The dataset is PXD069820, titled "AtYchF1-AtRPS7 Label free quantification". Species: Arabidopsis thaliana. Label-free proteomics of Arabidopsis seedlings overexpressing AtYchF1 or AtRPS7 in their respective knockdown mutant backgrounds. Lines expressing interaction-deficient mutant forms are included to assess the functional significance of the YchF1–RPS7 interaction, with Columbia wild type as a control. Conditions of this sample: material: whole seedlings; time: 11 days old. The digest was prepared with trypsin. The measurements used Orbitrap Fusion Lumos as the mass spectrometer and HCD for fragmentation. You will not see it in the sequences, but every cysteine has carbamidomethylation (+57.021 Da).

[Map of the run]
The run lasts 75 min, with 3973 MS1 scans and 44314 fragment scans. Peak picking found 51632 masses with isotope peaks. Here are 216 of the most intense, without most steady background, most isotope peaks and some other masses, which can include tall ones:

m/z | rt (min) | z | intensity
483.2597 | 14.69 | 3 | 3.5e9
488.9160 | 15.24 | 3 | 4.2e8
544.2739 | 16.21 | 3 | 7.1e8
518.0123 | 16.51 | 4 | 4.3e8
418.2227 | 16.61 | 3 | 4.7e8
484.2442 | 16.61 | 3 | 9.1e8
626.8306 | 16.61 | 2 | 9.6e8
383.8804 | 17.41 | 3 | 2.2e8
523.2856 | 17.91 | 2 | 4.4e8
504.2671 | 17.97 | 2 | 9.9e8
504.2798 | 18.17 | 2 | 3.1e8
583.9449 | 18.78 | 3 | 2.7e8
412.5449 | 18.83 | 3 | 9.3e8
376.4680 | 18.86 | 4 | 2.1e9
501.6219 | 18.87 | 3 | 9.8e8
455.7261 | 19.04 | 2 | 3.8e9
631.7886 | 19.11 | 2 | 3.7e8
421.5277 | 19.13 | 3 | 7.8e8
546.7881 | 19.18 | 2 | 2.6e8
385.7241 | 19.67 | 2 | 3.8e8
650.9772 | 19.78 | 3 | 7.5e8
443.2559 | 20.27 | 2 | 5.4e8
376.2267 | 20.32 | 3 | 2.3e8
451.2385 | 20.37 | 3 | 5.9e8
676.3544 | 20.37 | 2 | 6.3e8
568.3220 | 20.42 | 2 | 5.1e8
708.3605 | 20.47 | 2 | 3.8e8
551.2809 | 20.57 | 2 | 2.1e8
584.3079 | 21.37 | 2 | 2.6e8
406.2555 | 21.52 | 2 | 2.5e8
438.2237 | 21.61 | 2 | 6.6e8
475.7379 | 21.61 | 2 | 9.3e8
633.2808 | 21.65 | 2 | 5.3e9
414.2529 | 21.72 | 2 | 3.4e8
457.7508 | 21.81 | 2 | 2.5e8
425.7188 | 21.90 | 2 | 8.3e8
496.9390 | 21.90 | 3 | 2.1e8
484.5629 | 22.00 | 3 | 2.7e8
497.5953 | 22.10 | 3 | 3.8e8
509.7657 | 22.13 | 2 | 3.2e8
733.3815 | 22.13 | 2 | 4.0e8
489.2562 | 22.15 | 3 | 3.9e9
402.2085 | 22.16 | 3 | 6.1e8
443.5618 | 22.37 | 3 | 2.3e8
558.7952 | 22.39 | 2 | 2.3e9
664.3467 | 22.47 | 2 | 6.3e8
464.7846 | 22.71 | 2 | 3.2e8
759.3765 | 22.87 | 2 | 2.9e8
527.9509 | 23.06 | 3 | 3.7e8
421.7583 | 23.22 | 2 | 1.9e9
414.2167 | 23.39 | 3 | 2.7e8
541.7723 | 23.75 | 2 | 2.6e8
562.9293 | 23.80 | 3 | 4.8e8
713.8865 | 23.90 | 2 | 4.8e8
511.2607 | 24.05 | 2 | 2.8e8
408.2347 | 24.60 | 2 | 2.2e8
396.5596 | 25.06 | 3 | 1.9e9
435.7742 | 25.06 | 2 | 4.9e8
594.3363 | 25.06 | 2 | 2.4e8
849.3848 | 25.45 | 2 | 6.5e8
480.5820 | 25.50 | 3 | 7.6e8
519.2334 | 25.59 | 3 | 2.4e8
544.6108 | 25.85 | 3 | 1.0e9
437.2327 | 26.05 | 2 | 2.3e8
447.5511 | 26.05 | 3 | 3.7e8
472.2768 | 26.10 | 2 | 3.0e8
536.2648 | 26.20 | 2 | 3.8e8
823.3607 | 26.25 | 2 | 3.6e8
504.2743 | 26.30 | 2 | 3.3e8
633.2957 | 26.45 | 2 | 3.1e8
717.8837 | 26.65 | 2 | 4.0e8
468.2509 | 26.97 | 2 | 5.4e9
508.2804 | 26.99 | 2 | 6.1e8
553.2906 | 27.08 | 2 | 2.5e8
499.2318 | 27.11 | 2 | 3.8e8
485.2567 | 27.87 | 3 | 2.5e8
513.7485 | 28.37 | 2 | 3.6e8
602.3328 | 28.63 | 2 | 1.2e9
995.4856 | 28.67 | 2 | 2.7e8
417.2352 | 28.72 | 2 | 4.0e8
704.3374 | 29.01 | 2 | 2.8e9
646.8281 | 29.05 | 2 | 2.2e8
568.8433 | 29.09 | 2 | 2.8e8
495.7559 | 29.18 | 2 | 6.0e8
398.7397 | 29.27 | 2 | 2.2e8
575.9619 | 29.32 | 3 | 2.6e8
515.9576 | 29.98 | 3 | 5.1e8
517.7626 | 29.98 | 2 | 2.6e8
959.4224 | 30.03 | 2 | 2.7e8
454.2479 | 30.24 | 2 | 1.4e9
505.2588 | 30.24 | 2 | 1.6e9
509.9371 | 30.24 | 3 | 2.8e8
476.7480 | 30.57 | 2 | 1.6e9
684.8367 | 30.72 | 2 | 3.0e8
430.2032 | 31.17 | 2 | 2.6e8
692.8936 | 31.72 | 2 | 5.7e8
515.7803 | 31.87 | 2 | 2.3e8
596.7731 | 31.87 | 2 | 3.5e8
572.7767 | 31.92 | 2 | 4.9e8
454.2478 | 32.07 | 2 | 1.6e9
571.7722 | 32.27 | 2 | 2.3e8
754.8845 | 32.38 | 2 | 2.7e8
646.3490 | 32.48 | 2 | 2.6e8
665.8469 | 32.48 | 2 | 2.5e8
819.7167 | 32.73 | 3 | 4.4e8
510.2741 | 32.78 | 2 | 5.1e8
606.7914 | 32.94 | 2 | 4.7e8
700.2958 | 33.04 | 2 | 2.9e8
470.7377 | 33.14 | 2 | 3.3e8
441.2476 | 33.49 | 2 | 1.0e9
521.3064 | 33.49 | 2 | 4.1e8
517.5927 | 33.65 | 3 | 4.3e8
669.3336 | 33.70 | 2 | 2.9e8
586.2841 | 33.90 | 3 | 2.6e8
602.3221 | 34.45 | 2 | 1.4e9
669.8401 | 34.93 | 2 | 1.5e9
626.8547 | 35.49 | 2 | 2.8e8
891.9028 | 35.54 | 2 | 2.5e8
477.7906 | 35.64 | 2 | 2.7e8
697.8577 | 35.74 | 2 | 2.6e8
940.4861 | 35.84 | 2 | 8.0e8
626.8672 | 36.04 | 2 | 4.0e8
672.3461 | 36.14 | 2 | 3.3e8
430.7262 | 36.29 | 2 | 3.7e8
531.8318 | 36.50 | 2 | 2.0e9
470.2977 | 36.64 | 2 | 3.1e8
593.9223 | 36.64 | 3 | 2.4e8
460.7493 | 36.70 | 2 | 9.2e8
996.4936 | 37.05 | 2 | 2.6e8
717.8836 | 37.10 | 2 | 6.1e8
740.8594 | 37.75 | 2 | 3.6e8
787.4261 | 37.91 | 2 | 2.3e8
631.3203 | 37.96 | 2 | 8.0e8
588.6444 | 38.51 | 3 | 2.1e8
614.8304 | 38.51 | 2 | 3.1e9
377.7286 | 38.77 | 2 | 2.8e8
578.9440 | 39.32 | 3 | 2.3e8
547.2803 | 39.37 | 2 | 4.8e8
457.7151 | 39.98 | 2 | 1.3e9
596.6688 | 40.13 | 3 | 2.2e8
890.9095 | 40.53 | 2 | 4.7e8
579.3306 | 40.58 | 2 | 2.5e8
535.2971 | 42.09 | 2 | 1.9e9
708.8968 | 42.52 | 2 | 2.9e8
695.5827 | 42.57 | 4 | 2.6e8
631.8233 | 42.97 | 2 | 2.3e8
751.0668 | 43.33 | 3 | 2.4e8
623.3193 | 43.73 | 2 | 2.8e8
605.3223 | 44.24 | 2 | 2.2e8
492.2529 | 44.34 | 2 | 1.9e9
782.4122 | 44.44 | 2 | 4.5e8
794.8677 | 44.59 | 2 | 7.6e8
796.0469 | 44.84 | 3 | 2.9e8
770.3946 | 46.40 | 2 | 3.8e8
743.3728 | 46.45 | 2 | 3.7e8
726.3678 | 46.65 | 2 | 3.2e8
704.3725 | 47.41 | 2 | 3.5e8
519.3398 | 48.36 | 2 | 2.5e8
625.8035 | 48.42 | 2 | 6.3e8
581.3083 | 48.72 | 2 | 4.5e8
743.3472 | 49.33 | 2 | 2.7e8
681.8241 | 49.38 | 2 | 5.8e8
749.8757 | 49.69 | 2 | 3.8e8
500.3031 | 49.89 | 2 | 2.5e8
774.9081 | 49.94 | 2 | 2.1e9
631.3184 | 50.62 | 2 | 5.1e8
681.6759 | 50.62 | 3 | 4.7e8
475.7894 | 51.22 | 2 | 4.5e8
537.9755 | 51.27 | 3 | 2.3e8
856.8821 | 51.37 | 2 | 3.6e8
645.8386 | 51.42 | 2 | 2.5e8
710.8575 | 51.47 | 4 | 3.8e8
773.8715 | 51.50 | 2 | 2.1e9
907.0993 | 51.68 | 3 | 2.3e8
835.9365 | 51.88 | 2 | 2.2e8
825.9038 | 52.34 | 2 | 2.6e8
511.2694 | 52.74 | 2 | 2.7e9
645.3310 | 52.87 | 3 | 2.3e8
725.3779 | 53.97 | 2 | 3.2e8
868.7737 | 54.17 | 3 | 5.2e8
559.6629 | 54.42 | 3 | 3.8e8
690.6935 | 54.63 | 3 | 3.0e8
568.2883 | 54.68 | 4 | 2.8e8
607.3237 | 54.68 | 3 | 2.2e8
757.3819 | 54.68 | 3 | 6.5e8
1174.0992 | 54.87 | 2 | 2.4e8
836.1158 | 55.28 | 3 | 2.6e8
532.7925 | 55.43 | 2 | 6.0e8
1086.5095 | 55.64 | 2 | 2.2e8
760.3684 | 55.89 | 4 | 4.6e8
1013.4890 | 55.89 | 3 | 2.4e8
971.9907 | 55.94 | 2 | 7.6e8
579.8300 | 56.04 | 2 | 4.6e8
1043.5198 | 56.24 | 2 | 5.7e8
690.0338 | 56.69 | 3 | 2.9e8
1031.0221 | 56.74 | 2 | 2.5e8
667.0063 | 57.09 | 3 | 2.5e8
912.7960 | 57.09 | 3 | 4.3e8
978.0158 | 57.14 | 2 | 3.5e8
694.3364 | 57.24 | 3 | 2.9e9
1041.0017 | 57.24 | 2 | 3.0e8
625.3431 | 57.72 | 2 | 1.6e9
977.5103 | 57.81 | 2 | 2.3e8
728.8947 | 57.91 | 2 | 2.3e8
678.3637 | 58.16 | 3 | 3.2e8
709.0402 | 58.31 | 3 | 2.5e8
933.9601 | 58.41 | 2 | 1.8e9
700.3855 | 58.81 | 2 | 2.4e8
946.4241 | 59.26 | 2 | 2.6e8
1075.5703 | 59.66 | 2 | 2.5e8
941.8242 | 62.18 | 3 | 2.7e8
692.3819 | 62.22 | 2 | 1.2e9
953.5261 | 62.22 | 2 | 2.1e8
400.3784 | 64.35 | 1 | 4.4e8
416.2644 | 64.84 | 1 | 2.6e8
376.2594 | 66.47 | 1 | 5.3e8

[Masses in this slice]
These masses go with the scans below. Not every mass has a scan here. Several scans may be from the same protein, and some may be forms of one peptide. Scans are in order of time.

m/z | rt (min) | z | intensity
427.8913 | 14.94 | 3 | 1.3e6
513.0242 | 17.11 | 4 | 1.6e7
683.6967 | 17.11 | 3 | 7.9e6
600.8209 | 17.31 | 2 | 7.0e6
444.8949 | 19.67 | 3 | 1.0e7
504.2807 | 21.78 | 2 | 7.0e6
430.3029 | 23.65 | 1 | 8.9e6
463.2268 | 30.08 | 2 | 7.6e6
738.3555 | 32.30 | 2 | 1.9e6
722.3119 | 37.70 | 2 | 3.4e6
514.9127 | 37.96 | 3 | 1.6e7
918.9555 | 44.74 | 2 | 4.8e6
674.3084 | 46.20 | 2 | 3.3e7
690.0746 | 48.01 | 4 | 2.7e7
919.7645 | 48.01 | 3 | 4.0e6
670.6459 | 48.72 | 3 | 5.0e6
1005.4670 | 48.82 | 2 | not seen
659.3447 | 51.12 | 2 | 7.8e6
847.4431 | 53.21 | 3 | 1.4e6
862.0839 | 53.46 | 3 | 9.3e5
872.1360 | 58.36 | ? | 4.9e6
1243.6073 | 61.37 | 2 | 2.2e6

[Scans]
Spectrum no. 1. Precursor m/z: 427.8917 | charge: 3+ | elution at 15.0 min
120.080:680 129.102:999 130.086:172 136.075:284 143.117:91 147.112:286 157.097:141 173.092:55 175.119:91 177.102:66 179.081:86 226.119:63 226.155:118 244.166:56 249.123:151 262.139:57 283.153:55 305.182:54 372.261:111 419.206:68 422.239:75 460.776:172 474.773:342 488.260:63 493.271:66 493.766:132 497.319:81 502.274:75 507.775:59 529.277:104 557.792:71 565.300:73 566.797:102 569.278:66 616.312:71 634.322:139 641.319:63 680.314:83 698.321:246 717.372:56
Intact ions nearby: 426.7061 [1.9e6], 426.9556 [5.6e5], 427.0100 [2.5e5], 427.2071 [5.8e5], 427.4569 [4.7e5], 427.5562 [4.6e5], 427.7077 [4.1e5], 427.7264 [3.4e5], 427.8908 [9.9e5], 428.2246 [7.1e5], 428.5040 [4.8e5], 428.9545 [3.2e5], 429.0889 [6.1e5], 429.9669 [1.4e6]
What each peak is: y1-18 = 129.102; y1 = 147.112; immonium Y = 136.075; y1-17 = 130.086; a1 = 179.081; y5 = 565.300; b5 = 717.372; y5^2 = 283.153; y3 = 305.182
Suggested sequence: [Carbamyl]-YRPKEPYTGK
Reliability: 0.15
Could also be: YRPK[Carbamyl]EPYTGK (0.15)
The fragments leave the site open.
Protein: Ferredoxin--NADP reductase, leaf isozyme 2, chloroplastic (LFNR2, Q8W493), if the peptide is right

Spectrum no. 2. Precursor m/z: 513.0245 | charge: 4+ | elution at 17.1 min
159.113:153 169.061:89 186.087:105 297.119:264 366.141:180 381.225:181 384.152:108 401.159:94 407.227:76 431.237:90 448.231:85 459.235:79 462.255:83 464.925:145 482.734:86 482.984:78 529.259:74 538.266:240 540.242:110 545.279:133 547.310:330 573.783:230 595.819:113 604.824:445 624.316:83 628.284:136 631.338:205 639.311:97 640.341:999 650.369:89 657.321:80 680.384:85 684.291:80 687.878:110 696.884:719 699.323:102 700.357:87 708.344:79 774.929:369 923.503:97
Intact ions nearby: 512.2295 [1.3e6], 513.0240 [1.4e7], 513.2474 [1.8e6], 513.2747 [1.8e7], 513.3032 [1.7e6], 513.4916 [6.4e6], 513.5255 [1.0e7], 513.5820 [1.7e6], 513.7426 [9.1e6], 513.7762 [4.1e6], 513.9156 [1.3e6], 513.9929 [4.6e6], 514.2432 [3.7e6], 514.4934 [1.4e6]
What each peak is: y12^2 = 640.341; y13^2 = 696.884; y11^2 = 604.824; y15^2 = 774.929; y10^2 = 547.310; b3-18 = 297.119; y12-18^2 = 631.338; y3 = 381.225; y13^3 = 464.925; y11-18^2 = 595.819; b6-18 = 540.242; y13-18^2 = 687.878; b4-18 = 384.152; int GQ = 186.087; y8 = 923.503; b7-18 = 639.311; b2-18 = 169.061; y6 = 680.384; y8^2 = 462.255; b7 = 657.321
Suggested sequence: EGQSVGVIADGIDKNGKPHK
Reliability: 0.90
Protein: Ferredoxin--NADP reductase, leaf isozyme 2, chloroplastic (LFNR2, Q8W493)

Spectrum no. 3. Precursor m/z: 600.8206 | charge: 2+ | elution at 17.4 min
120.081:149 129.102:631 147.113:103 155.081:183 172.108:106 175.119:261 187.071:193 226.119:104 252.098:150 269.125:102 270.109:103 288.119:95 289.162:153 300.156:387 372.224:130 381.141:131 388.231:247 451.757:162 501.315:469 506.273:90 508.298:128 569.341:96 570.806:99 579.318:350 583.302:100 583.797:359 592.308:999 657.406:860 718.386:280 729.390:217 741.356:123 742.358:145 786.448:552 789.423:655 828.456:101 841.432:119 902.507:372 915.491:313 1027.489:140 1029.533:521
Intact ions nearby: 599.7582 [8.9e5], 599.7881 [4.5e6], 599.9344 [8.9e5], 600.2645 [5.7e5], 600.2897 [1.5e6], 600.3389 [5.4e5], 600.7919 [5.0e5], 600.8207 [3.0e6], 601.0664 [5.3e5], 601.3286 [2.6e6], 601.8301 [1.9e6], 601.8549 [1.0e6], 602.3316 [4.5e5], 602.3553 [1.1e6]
What each peak is: prec-17^2 = 592.308; y6 = 657.406; y7 = 786.448; y9 = 1029.533; y4 = 501.315; y8 = 915.491; y1 = 175.119; y3 = 388.231; int EG = 187.071; y2 = 289.162; b1 = 172.108; b2-17 = 269.125
Suggested sequence: [Carbamyl]-KNEEGVIVNR
Reliability: 0.90
Protein: Ferredoxin--NADP reductase, leaf isozyme 2, chloroplastic (LFNR2, Q8W493)

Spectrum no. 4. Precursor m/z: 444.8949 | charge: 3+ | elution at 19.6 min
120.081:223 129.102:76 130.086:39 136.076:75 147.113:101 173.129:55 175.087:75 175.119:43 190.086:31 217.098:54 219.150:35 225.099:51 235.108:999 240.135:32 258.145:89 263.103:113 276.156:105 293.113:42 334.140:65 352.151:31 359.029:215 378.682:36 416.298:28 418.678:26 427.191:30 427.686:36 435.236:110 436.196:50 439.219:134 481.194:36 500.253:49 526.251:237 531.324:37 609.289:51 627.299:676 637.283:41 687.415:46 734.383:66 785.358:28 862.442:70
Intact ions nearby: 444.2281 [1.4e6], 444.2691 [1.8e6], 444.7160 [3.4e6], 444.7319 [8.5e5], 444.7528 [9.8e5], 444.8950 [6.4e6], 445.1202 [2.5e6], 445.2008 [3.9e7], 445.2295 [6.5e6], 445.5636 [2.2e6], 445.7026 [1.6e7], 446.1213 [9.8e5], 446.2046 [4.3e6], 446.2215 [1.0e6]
What each peak is: immonium F = 120.081; prec-17^3 = 439.219; y3 = 435.236; immonium Y = 136.076; y7 = 862.442; y6 = 734.383; y8^2 = 500.253; y1 = 175.119; a2 = 219.150; b7 = 785.358
Suggested sequence: VFSHQGEIPYR
Reliability: 0.99
Protein: Ferredoxin--NADP reductase, leaf isozyme 2, chloroplastic (LFNR2, Q8W493)

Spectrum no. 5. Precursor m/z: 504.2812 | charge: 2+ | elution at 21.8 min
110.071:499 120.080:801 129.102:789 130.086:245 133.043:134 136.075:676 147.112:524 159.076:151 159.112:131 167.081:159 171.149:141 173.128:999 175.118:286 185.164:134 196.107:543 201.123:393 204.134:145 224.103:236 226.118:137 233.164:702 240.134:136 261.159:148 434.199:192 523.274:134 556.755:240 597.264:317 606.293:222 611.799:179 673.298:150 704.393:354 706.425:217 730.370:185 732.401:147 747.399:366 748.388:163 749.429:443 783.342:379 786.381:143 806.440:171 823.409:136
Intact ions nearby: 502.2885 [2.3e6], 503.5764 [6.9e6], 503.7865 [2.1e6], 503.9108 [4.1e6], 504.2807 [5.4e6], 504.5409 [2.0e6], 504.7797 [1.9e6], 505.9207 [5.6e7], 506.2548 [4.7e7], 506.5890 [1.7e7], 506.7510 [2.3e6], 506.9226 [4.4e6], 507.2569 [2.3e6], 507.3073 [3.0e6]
What each peak is: none made
Suggested sequence: no peptide assigned

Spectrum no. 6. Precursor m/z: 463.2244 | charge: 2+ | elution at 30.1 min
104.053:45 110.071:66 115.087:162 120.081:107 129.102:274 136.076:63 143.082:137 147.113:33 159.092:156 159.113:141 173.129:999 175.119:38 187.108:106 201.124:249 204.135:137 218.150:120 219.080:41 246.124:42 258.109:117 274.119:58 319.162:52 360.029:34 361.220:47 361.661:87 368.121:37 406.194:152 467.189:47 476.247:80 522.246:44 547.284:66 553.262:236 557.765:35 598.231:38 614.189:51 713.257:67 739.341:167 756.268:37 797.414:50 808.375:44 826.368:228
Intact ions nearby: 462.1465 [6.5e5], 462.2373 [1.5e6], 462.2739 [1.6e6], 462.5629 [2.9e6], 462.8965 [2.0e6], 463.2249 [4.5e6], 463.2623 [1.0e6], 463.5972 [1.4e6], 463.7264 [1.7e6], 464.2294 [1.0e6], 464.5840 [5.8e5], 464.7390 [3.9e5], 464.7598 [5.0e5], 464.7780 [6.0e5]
What each peak is: y1-18 = 129.102; y5 = 553.262; y7 = 826.368; y6 = 739.341; immonium W = 159.092; y4 = 406.194; a2 = 159.113; y2 = 204.135; immonium F = 120.081; b2 = 187.108; y6-17^2 = 361.661; y3 = 319.162; y1 = 147.113
Suggested sequence: VSWFSDGK
Reliability: 0.99
Protein: Cold shock domain-containing protein 3 (CSP3, Q94C69)

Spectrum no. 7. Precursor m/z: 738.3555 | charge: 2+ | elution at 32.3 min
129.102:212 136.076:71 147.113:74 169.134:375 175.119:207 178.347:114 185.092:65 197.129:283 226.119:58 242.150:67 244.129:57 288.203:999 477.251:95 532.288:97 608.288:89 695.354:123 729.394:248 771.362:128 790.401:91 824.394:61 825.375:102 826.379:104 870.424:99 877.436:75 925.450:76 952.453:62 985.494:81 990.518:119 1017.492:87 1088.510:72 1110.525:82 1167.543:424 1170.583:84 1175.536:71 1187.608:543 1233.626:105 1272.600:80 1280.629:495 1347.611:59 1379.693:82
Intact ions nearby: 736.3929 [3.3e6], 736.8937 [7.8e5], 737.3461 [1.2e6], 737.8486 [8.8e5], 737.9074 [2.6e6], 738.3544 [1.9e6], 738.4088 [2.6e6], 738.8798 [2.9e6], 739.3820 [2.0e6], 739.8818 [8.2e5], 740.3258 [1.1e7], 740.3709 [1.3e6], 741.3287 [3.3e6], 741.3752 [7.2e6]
What each peak is: y1-18 = 129.102; y6 = 771.362; y7 = 870.424; y4 = 477.251; y5 = 608.288; y8 = 1017.492; y1 = 147.113; immonium Y = 136.076; y11 = 1347.611; b2-18 = 226.119; b2 = 244.129
Suggested sequence: KDNTFVYMCGLK
Reliability: 0.90
Protein: Ferredoxin--NADP reductase, leaf isozyme 2, chloroplastic (LFNR2, Q8W493) (or a close relative)

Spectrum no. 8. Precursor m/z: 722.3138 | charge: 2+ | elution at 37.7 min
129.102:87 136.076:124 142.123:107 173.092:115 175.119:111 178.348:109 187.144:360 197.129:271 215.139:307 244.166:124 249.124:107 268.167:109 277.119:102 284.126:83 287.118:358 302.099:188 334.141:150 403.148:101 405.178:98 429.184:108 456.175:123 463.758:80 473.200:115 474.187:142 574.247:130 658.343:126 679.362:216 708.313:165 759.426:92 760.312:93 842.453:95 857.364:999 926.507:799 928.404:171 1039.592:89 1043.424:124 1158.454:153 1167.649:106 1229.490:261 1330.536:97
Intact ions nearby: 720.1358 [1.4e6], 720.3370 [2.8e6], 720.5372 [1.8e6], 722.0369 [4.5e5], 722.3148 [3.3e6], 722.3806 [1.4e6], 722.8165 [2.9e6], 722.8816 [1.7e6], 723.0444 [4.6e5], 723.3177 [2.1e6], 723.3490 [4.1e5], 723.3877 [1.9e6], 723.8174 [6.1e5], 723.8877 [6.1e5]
What each peak is: y7 = 857.364; a2 = 187.144; y2 = 287.118; b2 = 215.139; b2-18 = 197.129; y11 = 1229.490; int ADD = 302.099; y8 = 928.404; int PGETWH = 708.313; y10 = 1158.454; y4 = 574.247; y9 = 1043.424; int TA = 173.092; y3 = 473.200; b3-18 = 268.167; y7^2 = 429.184; int TADD = 403.148; y12 = 1330.536; y6 = 760.312; int DAP = 284.126
Suggested sequence: ITADDAPGETWHM
Reliability: 0.99
Protein: Ferredoxin--NADP reductase, leaf isozyme 2, chloroplastic (LFNR2, Q8W493)

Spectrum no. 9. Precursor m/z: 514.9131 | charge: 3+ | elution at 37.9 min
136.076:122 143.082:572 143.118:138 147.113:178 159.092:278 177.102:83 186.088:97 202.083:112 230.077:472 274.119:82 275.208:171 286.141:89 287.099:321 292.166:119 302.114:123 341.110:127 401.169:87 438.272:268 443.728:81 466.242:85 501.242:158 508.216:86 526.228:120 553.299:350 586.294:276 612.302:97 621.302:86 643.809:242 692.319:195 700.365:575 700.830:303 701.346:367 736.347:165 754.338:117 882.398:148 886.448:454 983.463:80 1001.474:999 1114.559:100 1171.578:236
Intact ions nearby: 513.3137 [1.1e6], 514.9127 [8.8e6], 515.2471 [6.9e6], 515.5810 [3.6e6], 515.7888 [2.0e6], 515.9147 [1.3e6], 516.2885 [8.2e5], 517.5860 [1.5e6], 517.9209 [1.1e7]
What each peak is: y7 = 1001.474; y5 = 700.365; b2 = 143.082; int ND = 230.077; y6 = 886.448; y4 = 553.299; int NDG = 287.099; y11^2 = 700.830; immonium W = 159.092; y9^2 = 586.294; y3 = 438.272; y10^2 = 643.809; y9 = 1171.578; y11-17^2 = 692.319; y1 = 147.113; y2 = 275.208; y12^2 = 736.347; y7^2 = 501.242; int DW = 302.114; immonium Y = 136.076; int YK = 292.166; int ND-28 = 202.083; y8 = 1114.559; int AN = 186.088; int DGI = 286.141; int DGID = 401.169; int DW-28 = 274.119; y6^2 = 443.728; y7-18 = 983.463
Suggested sequence: AANDGIDWFDYKK
Reliability: 0.99
Protein: Ferredoxin--NADP reductase, leaf isozyme 2, chloroplastic (LFNR2, Q8W493)

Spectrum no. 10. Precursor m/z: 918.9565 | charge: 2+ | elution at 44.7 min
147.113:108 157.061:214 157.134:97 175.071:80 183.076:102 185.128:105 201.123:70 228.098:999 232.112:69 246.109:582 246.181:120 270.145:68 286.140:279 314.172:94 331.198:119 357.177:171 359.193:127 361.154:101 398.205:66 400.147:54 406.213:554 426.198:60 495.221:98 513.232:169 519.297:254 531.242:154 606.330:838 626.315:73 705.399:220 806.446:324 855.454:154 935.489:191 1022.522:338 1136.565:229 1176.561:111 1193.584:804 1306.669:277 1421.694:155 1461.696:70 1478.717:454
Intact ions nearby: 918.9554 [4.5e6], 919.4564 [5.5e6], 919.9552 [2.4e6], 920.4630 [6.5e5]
What each peak is: b3-18 = 228.098; y5 = 606.330; y11 = 1193.584; b3 = 246.109; y3 = 406.213; y14 = 1478.717; y9 = 1022.522; y7 = 806.446; int LGD = 286.140; y12 = 1306.669; y4 = 519.297; y10 = 1136.565; y6 = 705.399; b2-18 = 157.061; y8 = 935.489; int ALGD = 357.177; b6-18 = 513.232; y13 = 1421.694; b6 = 531.242; b4 = 359.193; y2 = 246.181; a4 = 331.198; y11-17 = 1176.561; y1 = 147.113; int AL = 185.128; int SLC = 361.154; int AL-28 = 157.134; b2 = 175.071; b7-18 = 626.315; int TV = 201.123; y14-17 = 1461.696; b5-18 = 398.205
Suggested sequence: SSALGDLGNSETVSLCVK
Reliability: 0.99
Protein: Ferredoxin--NADP reductase, leaf isozyme 2, chloroplastic (LFNR2, Q8W493)

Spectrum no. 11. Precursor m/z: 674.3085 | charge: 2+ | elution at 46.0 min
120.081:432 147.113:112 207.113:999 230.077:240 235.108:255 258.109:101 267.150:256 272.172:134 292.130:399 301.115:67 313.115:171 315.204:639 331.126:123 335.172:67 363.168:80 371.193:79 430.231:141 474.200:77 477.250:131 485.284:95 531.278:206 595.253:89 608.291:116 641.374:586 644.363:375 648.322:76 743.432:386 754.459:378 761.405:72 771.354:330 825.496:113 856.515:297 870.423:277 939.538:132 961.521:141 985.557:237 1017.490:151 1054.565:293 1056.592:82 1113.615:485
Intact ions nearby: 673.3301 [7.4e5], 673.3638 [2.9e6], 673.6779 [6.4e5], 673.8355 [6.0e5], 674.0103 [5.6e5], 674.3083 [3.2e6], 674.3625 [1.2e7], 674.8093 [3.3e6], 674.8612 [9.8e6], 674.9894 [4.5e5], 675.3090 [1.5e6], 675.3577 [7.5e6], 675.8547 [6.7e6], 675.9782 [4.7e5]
Relative to scan 7, this peptide measures about 128.09 Da lighter. Shared peaks include scan 7's y1, y4, y5, y6, y7 and y8.
What each peak is: immonium F = 120.081; y6 = 771.354; y7 = 870.423; b2 = 230.077; b3-18 = 313.115; y8 = 1017.490; y4 = 477.250; b3 = 331.126; y5 = 608.291; y1 = 147.113
Suggested sequence: DNTFVYMCGLK
Reliability: 0.99
Protein: Ferredoxin--NADP reductase, leaf isozyme 2, chloroplastic (LFNR2, Q8W493) (or a close relative)
Apparently also in the isolation window: SFGAELVLTDPAK, 2+, precursor 674.36. Ions: b2 = 235.108; b3 = 292.130; y3 = 315.204; b4 = 363.168; y4 = 430.231; y5 = 531.278; y6 = 644.363; y7 = 743.432; y8 = 856.515; y9 = 985.557; y10 = 1056.592; y11 = 1113.615

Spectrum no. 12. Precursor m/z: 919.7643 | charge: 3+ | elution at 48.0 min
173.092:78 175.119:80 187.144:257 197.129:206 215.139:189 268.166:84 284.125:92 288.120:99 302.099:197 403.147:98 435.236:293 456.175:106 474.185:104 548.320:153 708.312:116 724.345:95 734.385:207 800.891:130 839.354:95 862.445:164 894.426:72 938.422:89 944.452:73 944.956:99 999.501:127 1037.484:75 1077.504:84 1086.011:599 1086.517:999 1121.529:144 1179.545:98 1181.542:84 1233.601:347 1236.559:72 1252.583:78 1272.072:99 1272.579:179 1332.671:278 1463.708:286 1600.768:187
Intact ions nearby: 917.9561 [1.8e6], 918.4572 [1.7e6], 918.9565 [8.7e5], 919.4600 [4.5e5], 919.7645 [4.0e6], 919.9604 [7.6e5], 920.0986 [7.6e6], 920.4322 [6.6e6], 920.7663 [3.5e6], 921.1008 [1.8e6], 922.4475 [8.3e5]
Relative to scan 8, this peptide measures about 1313.66 Da heavier. Shared peaks include that scan's b2. Moved by the same mass, divided by the ion's charge: that scan's y2 to 1600.768 (y13 here), y7^2 to 1086.011 (y18^2 here).
What each peak is: y18^2 isotope = 1086.517; y18^2 = 1086.011; y10 = 1233.601; y3 = 435.236; y12 = 1463.708; y11 = 1332.671; a2 = 187.144; y6 = 734.385; b2-18 = 197.129; int ADD = 302.099; b2 = 215.139; y13 = 1600.768; y22^2 isotope = 1272.579; y7 = 862.445; y4 = 548.320; y19^2 = 1121.529; y13^2 = 800.891; y8 = 999.501; int PGETWH = 708.312; int TAD = 288.120; y22^2 = 1272.072; y15^2 isotope = 944.956; int TADD = 403.147; int DAP = 284.125; b3-18 = 268.166; y18-17^2 = 1077.504; y1 = 175.119; int TA = 173.092; y17^2 = 1037.484; y15^2 = 944.452; y21^2 = 1236.559
Suggested sequence: ITADDAPGETWHMVFSHQGEIPYR
Reliability: 0.99
Protein: Ferredoxin--NADP reductase, leaf isozyme 2, chloroplastic (LFNR2, Q8W493)

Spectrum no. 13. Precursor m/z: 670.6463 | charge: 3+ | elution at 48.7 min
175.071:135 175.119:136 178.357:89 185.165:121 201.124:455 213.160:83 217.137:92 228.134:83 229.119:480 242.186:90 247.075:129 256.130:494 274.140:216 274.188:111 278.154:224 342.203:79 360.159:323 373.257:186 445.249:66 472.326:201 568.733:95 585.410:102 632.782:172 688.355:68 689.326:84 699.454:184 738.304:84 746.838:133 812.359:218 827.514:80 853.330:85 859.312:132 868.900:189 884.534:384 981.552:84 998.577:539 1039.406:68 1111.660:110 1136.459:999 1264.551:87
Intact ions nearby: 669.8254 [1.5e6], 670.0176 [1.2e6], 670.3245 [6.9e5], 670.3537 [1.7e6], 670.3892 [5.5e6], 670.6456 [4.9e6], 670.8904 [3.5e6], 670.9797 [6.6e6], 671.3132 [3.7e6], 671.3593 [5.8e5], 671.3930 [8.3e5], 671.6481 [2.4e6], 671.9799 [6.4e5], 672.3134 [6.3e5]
What each peak is: y9 = 1136.459; b3-18 = 256.130; int LMD = 360.159; y2 = 278.154; y13^2 = 812.359; b3 = 274.140; y14^2 = 868.900; y10^2 = 632.782; b2 = 175.071; y12^2 = 746.838; int MD = 247.075; int VL-28 = 185.165; y9^2 = 568.733; int IK = 242.186; y10 = 1264.551; y7 = 853.330; y11^2 = 689.326; y6 = 738.304; int VL = 213.160; y8 = 1039.406
Suggested sequence: SSVLMDIKPWDDETDMK
Reliability: 0.99
Protein: Elongation factor 1-delta 2 (At2g18110, Q9SI20)
Apparently also in the isolation window: DLLNGQNIVVVR, 2+, precursor 670.39. Ions: y1 = 175.119; b2 = 229.119; y2 = 274.188; b3 = 342.203; y3 = 373.257; y4 = 472.326; y5 = 585.410; y6 = 699.454; y7 = 827.514; y8 = 884.534; y9 = 998.577; y10 = 1111.660

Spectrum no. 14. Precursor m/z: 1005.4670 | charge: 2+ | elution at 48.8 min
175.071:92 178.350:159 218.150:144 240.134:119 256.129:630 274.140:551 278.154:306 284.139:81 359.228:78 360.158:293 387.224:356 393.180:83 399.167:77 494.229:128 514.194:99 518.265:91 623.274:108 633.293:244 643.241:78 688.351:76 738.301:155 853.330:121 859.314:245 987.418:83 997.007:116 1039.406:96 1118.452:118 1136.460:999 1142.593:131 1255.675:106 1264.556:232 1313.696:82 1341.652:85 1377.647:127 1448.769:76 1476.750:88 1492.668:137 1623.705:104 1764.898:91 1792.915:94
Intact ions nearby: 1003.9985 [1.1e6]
Same neutral mass as scan 13, in a different charge state and at about the same time. Recurring here: that scan's b2, b3, y2, y6, y7, y8, y9 and y10.
What each peak is: y9 = 1136.460; b3-18 = 256.129; b3 = 274.140; b4 = 387.224; y2 = 278.154; int LMD = 360.158; b6 = 633.293; y10 = 1264.556; y6 = 738.301; y12 = 1492.668; y4 = 494.229; y11 = 1377.647; y7 = 853.330; y9-18 = 1118.452; y5 = 623.274; y13 = 1623.705; int PWDD = 514.194; y8 = 1039.406; b2 = 175.071; b5 = 518.265; y3 = 393.180; int PW = 284.139; int PWDDE = 643.241; a4 = 359.228; int PWD = 399.167
Suggested sequence: SSVLMDIKPWDDETDMK
Reliability: 0.99
Protein: Elongation factor 1-delta 2 (At2g18110, Q9SI20)

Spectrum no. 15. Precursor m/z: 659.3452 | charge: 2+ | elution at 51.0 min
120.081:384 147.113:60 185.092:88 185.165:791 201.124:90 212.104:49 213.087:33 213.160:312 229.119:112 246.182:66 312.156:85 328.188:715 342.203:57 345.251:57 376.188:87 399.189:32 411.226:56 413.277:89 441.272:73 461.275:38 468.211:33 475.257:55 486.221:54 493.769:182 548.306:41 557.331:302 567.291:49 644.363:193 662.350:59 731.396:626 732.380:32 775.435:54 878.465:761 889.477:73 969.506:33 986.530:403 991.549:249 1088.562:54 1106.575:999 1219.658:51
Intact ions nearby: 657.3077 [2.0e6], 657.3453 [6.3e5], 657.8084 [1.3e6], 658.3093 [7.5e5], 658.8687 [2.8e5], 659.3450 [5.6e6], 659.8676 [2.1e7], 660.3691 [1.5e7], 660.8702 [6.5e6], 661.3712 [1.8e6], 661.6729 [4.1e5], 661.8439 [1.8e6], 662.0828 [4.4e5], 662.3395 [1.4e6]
What each peak is: y10 = 986.530; immonium F = 120.081; y10^2 = 493.769; b2 = 185.092; y9 = 889.477; y1 = 147.113; y7 = 662.350; y8 = 775.435; y6 = 548.306; y5 = 461.275; y10-17 = 969.506
Suggested sequence: [Acetyl]-AAFPNLNSGSGLK
Reliability: 0.99
Protein: Elongation factor 1-delta 2 (At2g18110, Q9SI20)
Apparently also in the isolation window: VIDLFSSPDVVK, 2+, precursor 659.87. Ions: b2 = 213.160; y2 = 246.182; b3 = 328.188; y3 = 345.251; b4 = 441.272; y5 = 557.331; y6 = 644.363; y7 = 731.396; y8 = 878.465; y9 = 991.549; y10 = 1106.575; y11 = 1219.658

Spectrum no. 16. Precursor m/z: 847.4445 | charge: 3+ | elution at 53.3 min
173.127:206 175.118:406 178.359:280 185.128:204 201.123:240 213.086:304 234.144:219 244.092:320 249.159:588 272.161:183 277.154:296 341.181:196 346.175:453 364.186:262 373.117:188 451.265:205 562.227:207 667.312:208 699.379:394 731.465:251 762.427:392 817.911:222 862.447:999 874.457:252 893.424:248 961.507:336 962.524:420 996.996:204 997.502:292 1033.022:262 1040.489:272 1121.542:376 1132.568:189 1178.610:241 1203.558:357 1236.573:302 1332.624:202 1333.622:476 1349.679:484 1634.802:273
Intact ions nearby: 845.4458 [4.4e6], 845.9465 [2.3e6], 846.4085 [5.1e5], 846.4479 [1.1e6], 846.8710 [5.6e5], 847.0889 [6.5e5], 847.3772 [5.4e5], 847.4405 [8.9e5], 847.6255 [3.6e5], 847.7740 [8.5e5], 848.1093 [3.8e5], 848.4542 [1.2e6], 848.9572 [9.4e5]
What each peak is: a2 = 249.159; y12 = 1349.679; b3-18 = 346.175; y1 = 175.118; y6 = 762.427; b2 = 277.154; y19^2 isotope = 997.502; y15 = 1634.802; b3 = 364.186; y16^2 = 874.457; y10 = 1178.610; y15^2 = 817.911; y19^2 = 996.996; y22^2 = 1132.568; int SIA = 272.161
Suggested sequence: LYSIASSALGDLGNSETVSLCVKR
Reliability: 0.90
Protein: Ferredoxin--NADP reductase, leaf isozyme 2, chloroplastic (LFNR2, Q8W493)

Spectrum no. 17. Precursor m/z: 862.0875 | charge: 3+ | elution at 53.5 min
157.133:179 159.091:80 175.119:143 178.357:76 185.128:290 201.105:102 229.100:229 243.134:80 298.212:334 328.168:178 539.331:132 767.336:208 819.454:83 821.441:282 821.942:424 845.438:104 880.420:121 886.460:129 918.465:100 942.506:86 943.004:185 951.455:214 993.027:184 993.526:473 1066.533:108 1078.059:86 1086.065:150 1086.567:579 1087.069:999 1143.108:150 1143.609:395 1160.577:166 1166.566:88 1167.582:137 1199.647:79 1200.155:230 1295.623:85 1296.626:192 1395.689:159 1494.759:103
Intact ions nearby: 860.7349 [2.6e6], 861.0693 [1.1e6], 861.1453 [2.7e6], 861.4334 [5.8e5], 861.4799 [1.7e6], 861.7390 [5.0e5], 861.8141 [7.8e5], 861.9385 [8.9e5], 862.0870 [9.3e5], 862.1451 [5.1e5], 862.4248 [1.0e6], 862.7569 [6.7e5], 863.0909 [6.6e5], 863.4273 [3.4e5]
What each peak is: y9 = 951.455; y7 = 767.336; y8 = 880.420; b2 = 243.134
Suggested sequence: LEIPHVDGIDCVDGIAISSQCSAK
Reliability: 0.60
Protein: Pollen Ole e 1 allergen and extensin family protein (Q8LEU2), if the peptide is right

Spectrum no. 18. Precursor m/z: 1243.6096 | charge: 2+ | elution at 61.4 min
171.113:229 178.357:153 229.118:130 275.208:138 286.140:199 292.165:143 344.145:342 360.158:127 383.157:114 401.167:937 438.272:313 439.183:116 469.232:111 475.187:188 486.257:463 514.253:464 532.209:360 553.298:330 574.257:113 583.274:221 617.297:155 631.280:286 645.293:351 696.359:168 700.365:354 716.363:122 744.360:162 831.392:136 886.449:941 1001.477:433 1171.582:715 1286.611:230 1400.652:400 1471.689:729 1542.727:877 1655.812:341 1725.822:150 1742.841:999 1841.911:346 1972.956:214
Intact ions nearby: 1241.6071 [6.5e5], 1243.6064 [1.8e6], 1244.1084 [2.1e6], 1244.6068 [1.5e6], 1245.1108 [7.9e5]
Against scan 9, the neutral mass is about 943.49 Da heavier. Recurring here: scan 9's y2, y3, y4, y5, y6, y7 and y9.
What each peak is: y15 = 1742.841; y6 = 886.449; b4 = 401.167; y13 = 1542.727; y12 = 1471.689; y9 = 1171.582; b5 = 514.253; a5 = 486.257; y7 = 1001.477; y11 = 1400.652; y5 = 700.365; b6 = 645.293; y16 = 1841.911; int IDD = 344.145; y14 = 1655.812; y4 = 553.298; y3 = 438.272; y10 = 1286.611; b2 = 171.113; y17 = 1972.956; b3 = 286.140; int DDIM = 475.187; b7 = 744.360; a6 = 617.297; y15-17 = 1725.822; int YK = 292.165; y2 = 275.208; b8 = 831.392; int ID = 229.118; int DIM = 360.158; a7 = 716.363; b4-18 = 383.157
Suggested sequence: GIDDIMVSLAANDGIDWFDYKK
Reliability: 0.90
Protein: Ferredoxin--NADP reductase, leaf isozyme 2, chloroplastic (LFNR2, Q8W493)

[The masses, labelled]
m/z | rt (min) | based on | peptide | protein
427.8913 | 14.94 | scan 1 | [Carbamyl]-YRPKEPYTGK (only a guess) | LFNR2, if the peptide is right
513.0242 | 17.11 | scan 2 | EGQSVGVIADGIDKNGKPHK | LFNR2
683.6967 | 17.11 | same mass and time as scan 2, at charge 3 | EGQSVGVIADGIDKNGKPHK | LFNR2
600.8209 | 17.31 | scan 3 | [Carbamyl]-KNEEGVIVNR | LFNR2
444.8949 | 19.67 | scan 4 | VFSHQGEIPYR | LFNR2
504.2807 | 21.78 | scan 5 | unlabelled | -
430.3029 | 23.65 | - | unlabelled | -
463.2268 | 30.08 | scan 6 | VSWFSDGK | CSP3
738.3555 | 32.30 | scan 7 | KDNTFVYMCGLK | LFNR2 (or a close relative)
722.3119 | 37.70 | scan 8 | ITADDAPGETWHM | LFNR2
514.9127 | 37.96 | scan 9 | AANDGIDWFDYKK | LFNR2
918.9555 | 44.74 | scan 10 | SSALGDLGNSETVSLCVK | LFNR2
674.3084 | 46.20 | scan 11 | DNTFVYMCGLK | LFNR2 (or a close relative)
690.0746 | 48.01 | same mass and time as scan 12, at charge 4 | ITADDAPGETWHMVFSHQGEIPYR | LFNR2
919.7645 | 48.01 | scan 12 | ITADDAPGETWHMVFSHQGEIPYR | LFNR2
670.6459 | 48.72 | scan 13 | SSVLMDIKPWDDETDMK | At2g18110
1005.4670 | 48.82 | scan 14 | SSVLMDIKPWDDETDMK | At2g18110
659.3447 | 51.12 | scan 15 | [Acetyl]-AAFPNLNSGSGLK | At2g18110
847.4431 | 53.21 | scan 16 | LYSIASSALGDLGNSETVSLCVKR | LFNR2
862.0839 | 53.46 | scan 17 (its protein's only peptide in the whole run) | LEIPHVDGIDCVDGIAISSQCSAK (uncertain) | Pollen Ole e 1 allergen and extensin family protein (Q8LEU2), if the peptide is right (rests on one peptide)
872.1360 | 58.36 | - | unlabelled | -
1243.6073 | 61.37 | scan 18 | GIDDIMVSLAANDGIDWFDYKK | LFNR2

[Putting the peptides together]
- Scans 2, 3, 4, 7, 8, 9, 10, 11, 12, 16 and 18: 11 peptides of Ferredoxin--NADP reductase, leaf isozyme 2, chloroplastic (LFNR2, Q8W493). These scans cover residues 77-86, 103-146, 149-172, 319-330 and 335-356 of its 369 residues. 2 of the peptides could also come from a close relative. Scan 1 may belong here too.
- Scans 13, 14 and 15: 2 peptides of Elongation factor 1-delta 2 (At2g18110, Q9SI20). These scans cover residues 2-14 and 143-159 of its 231 residues.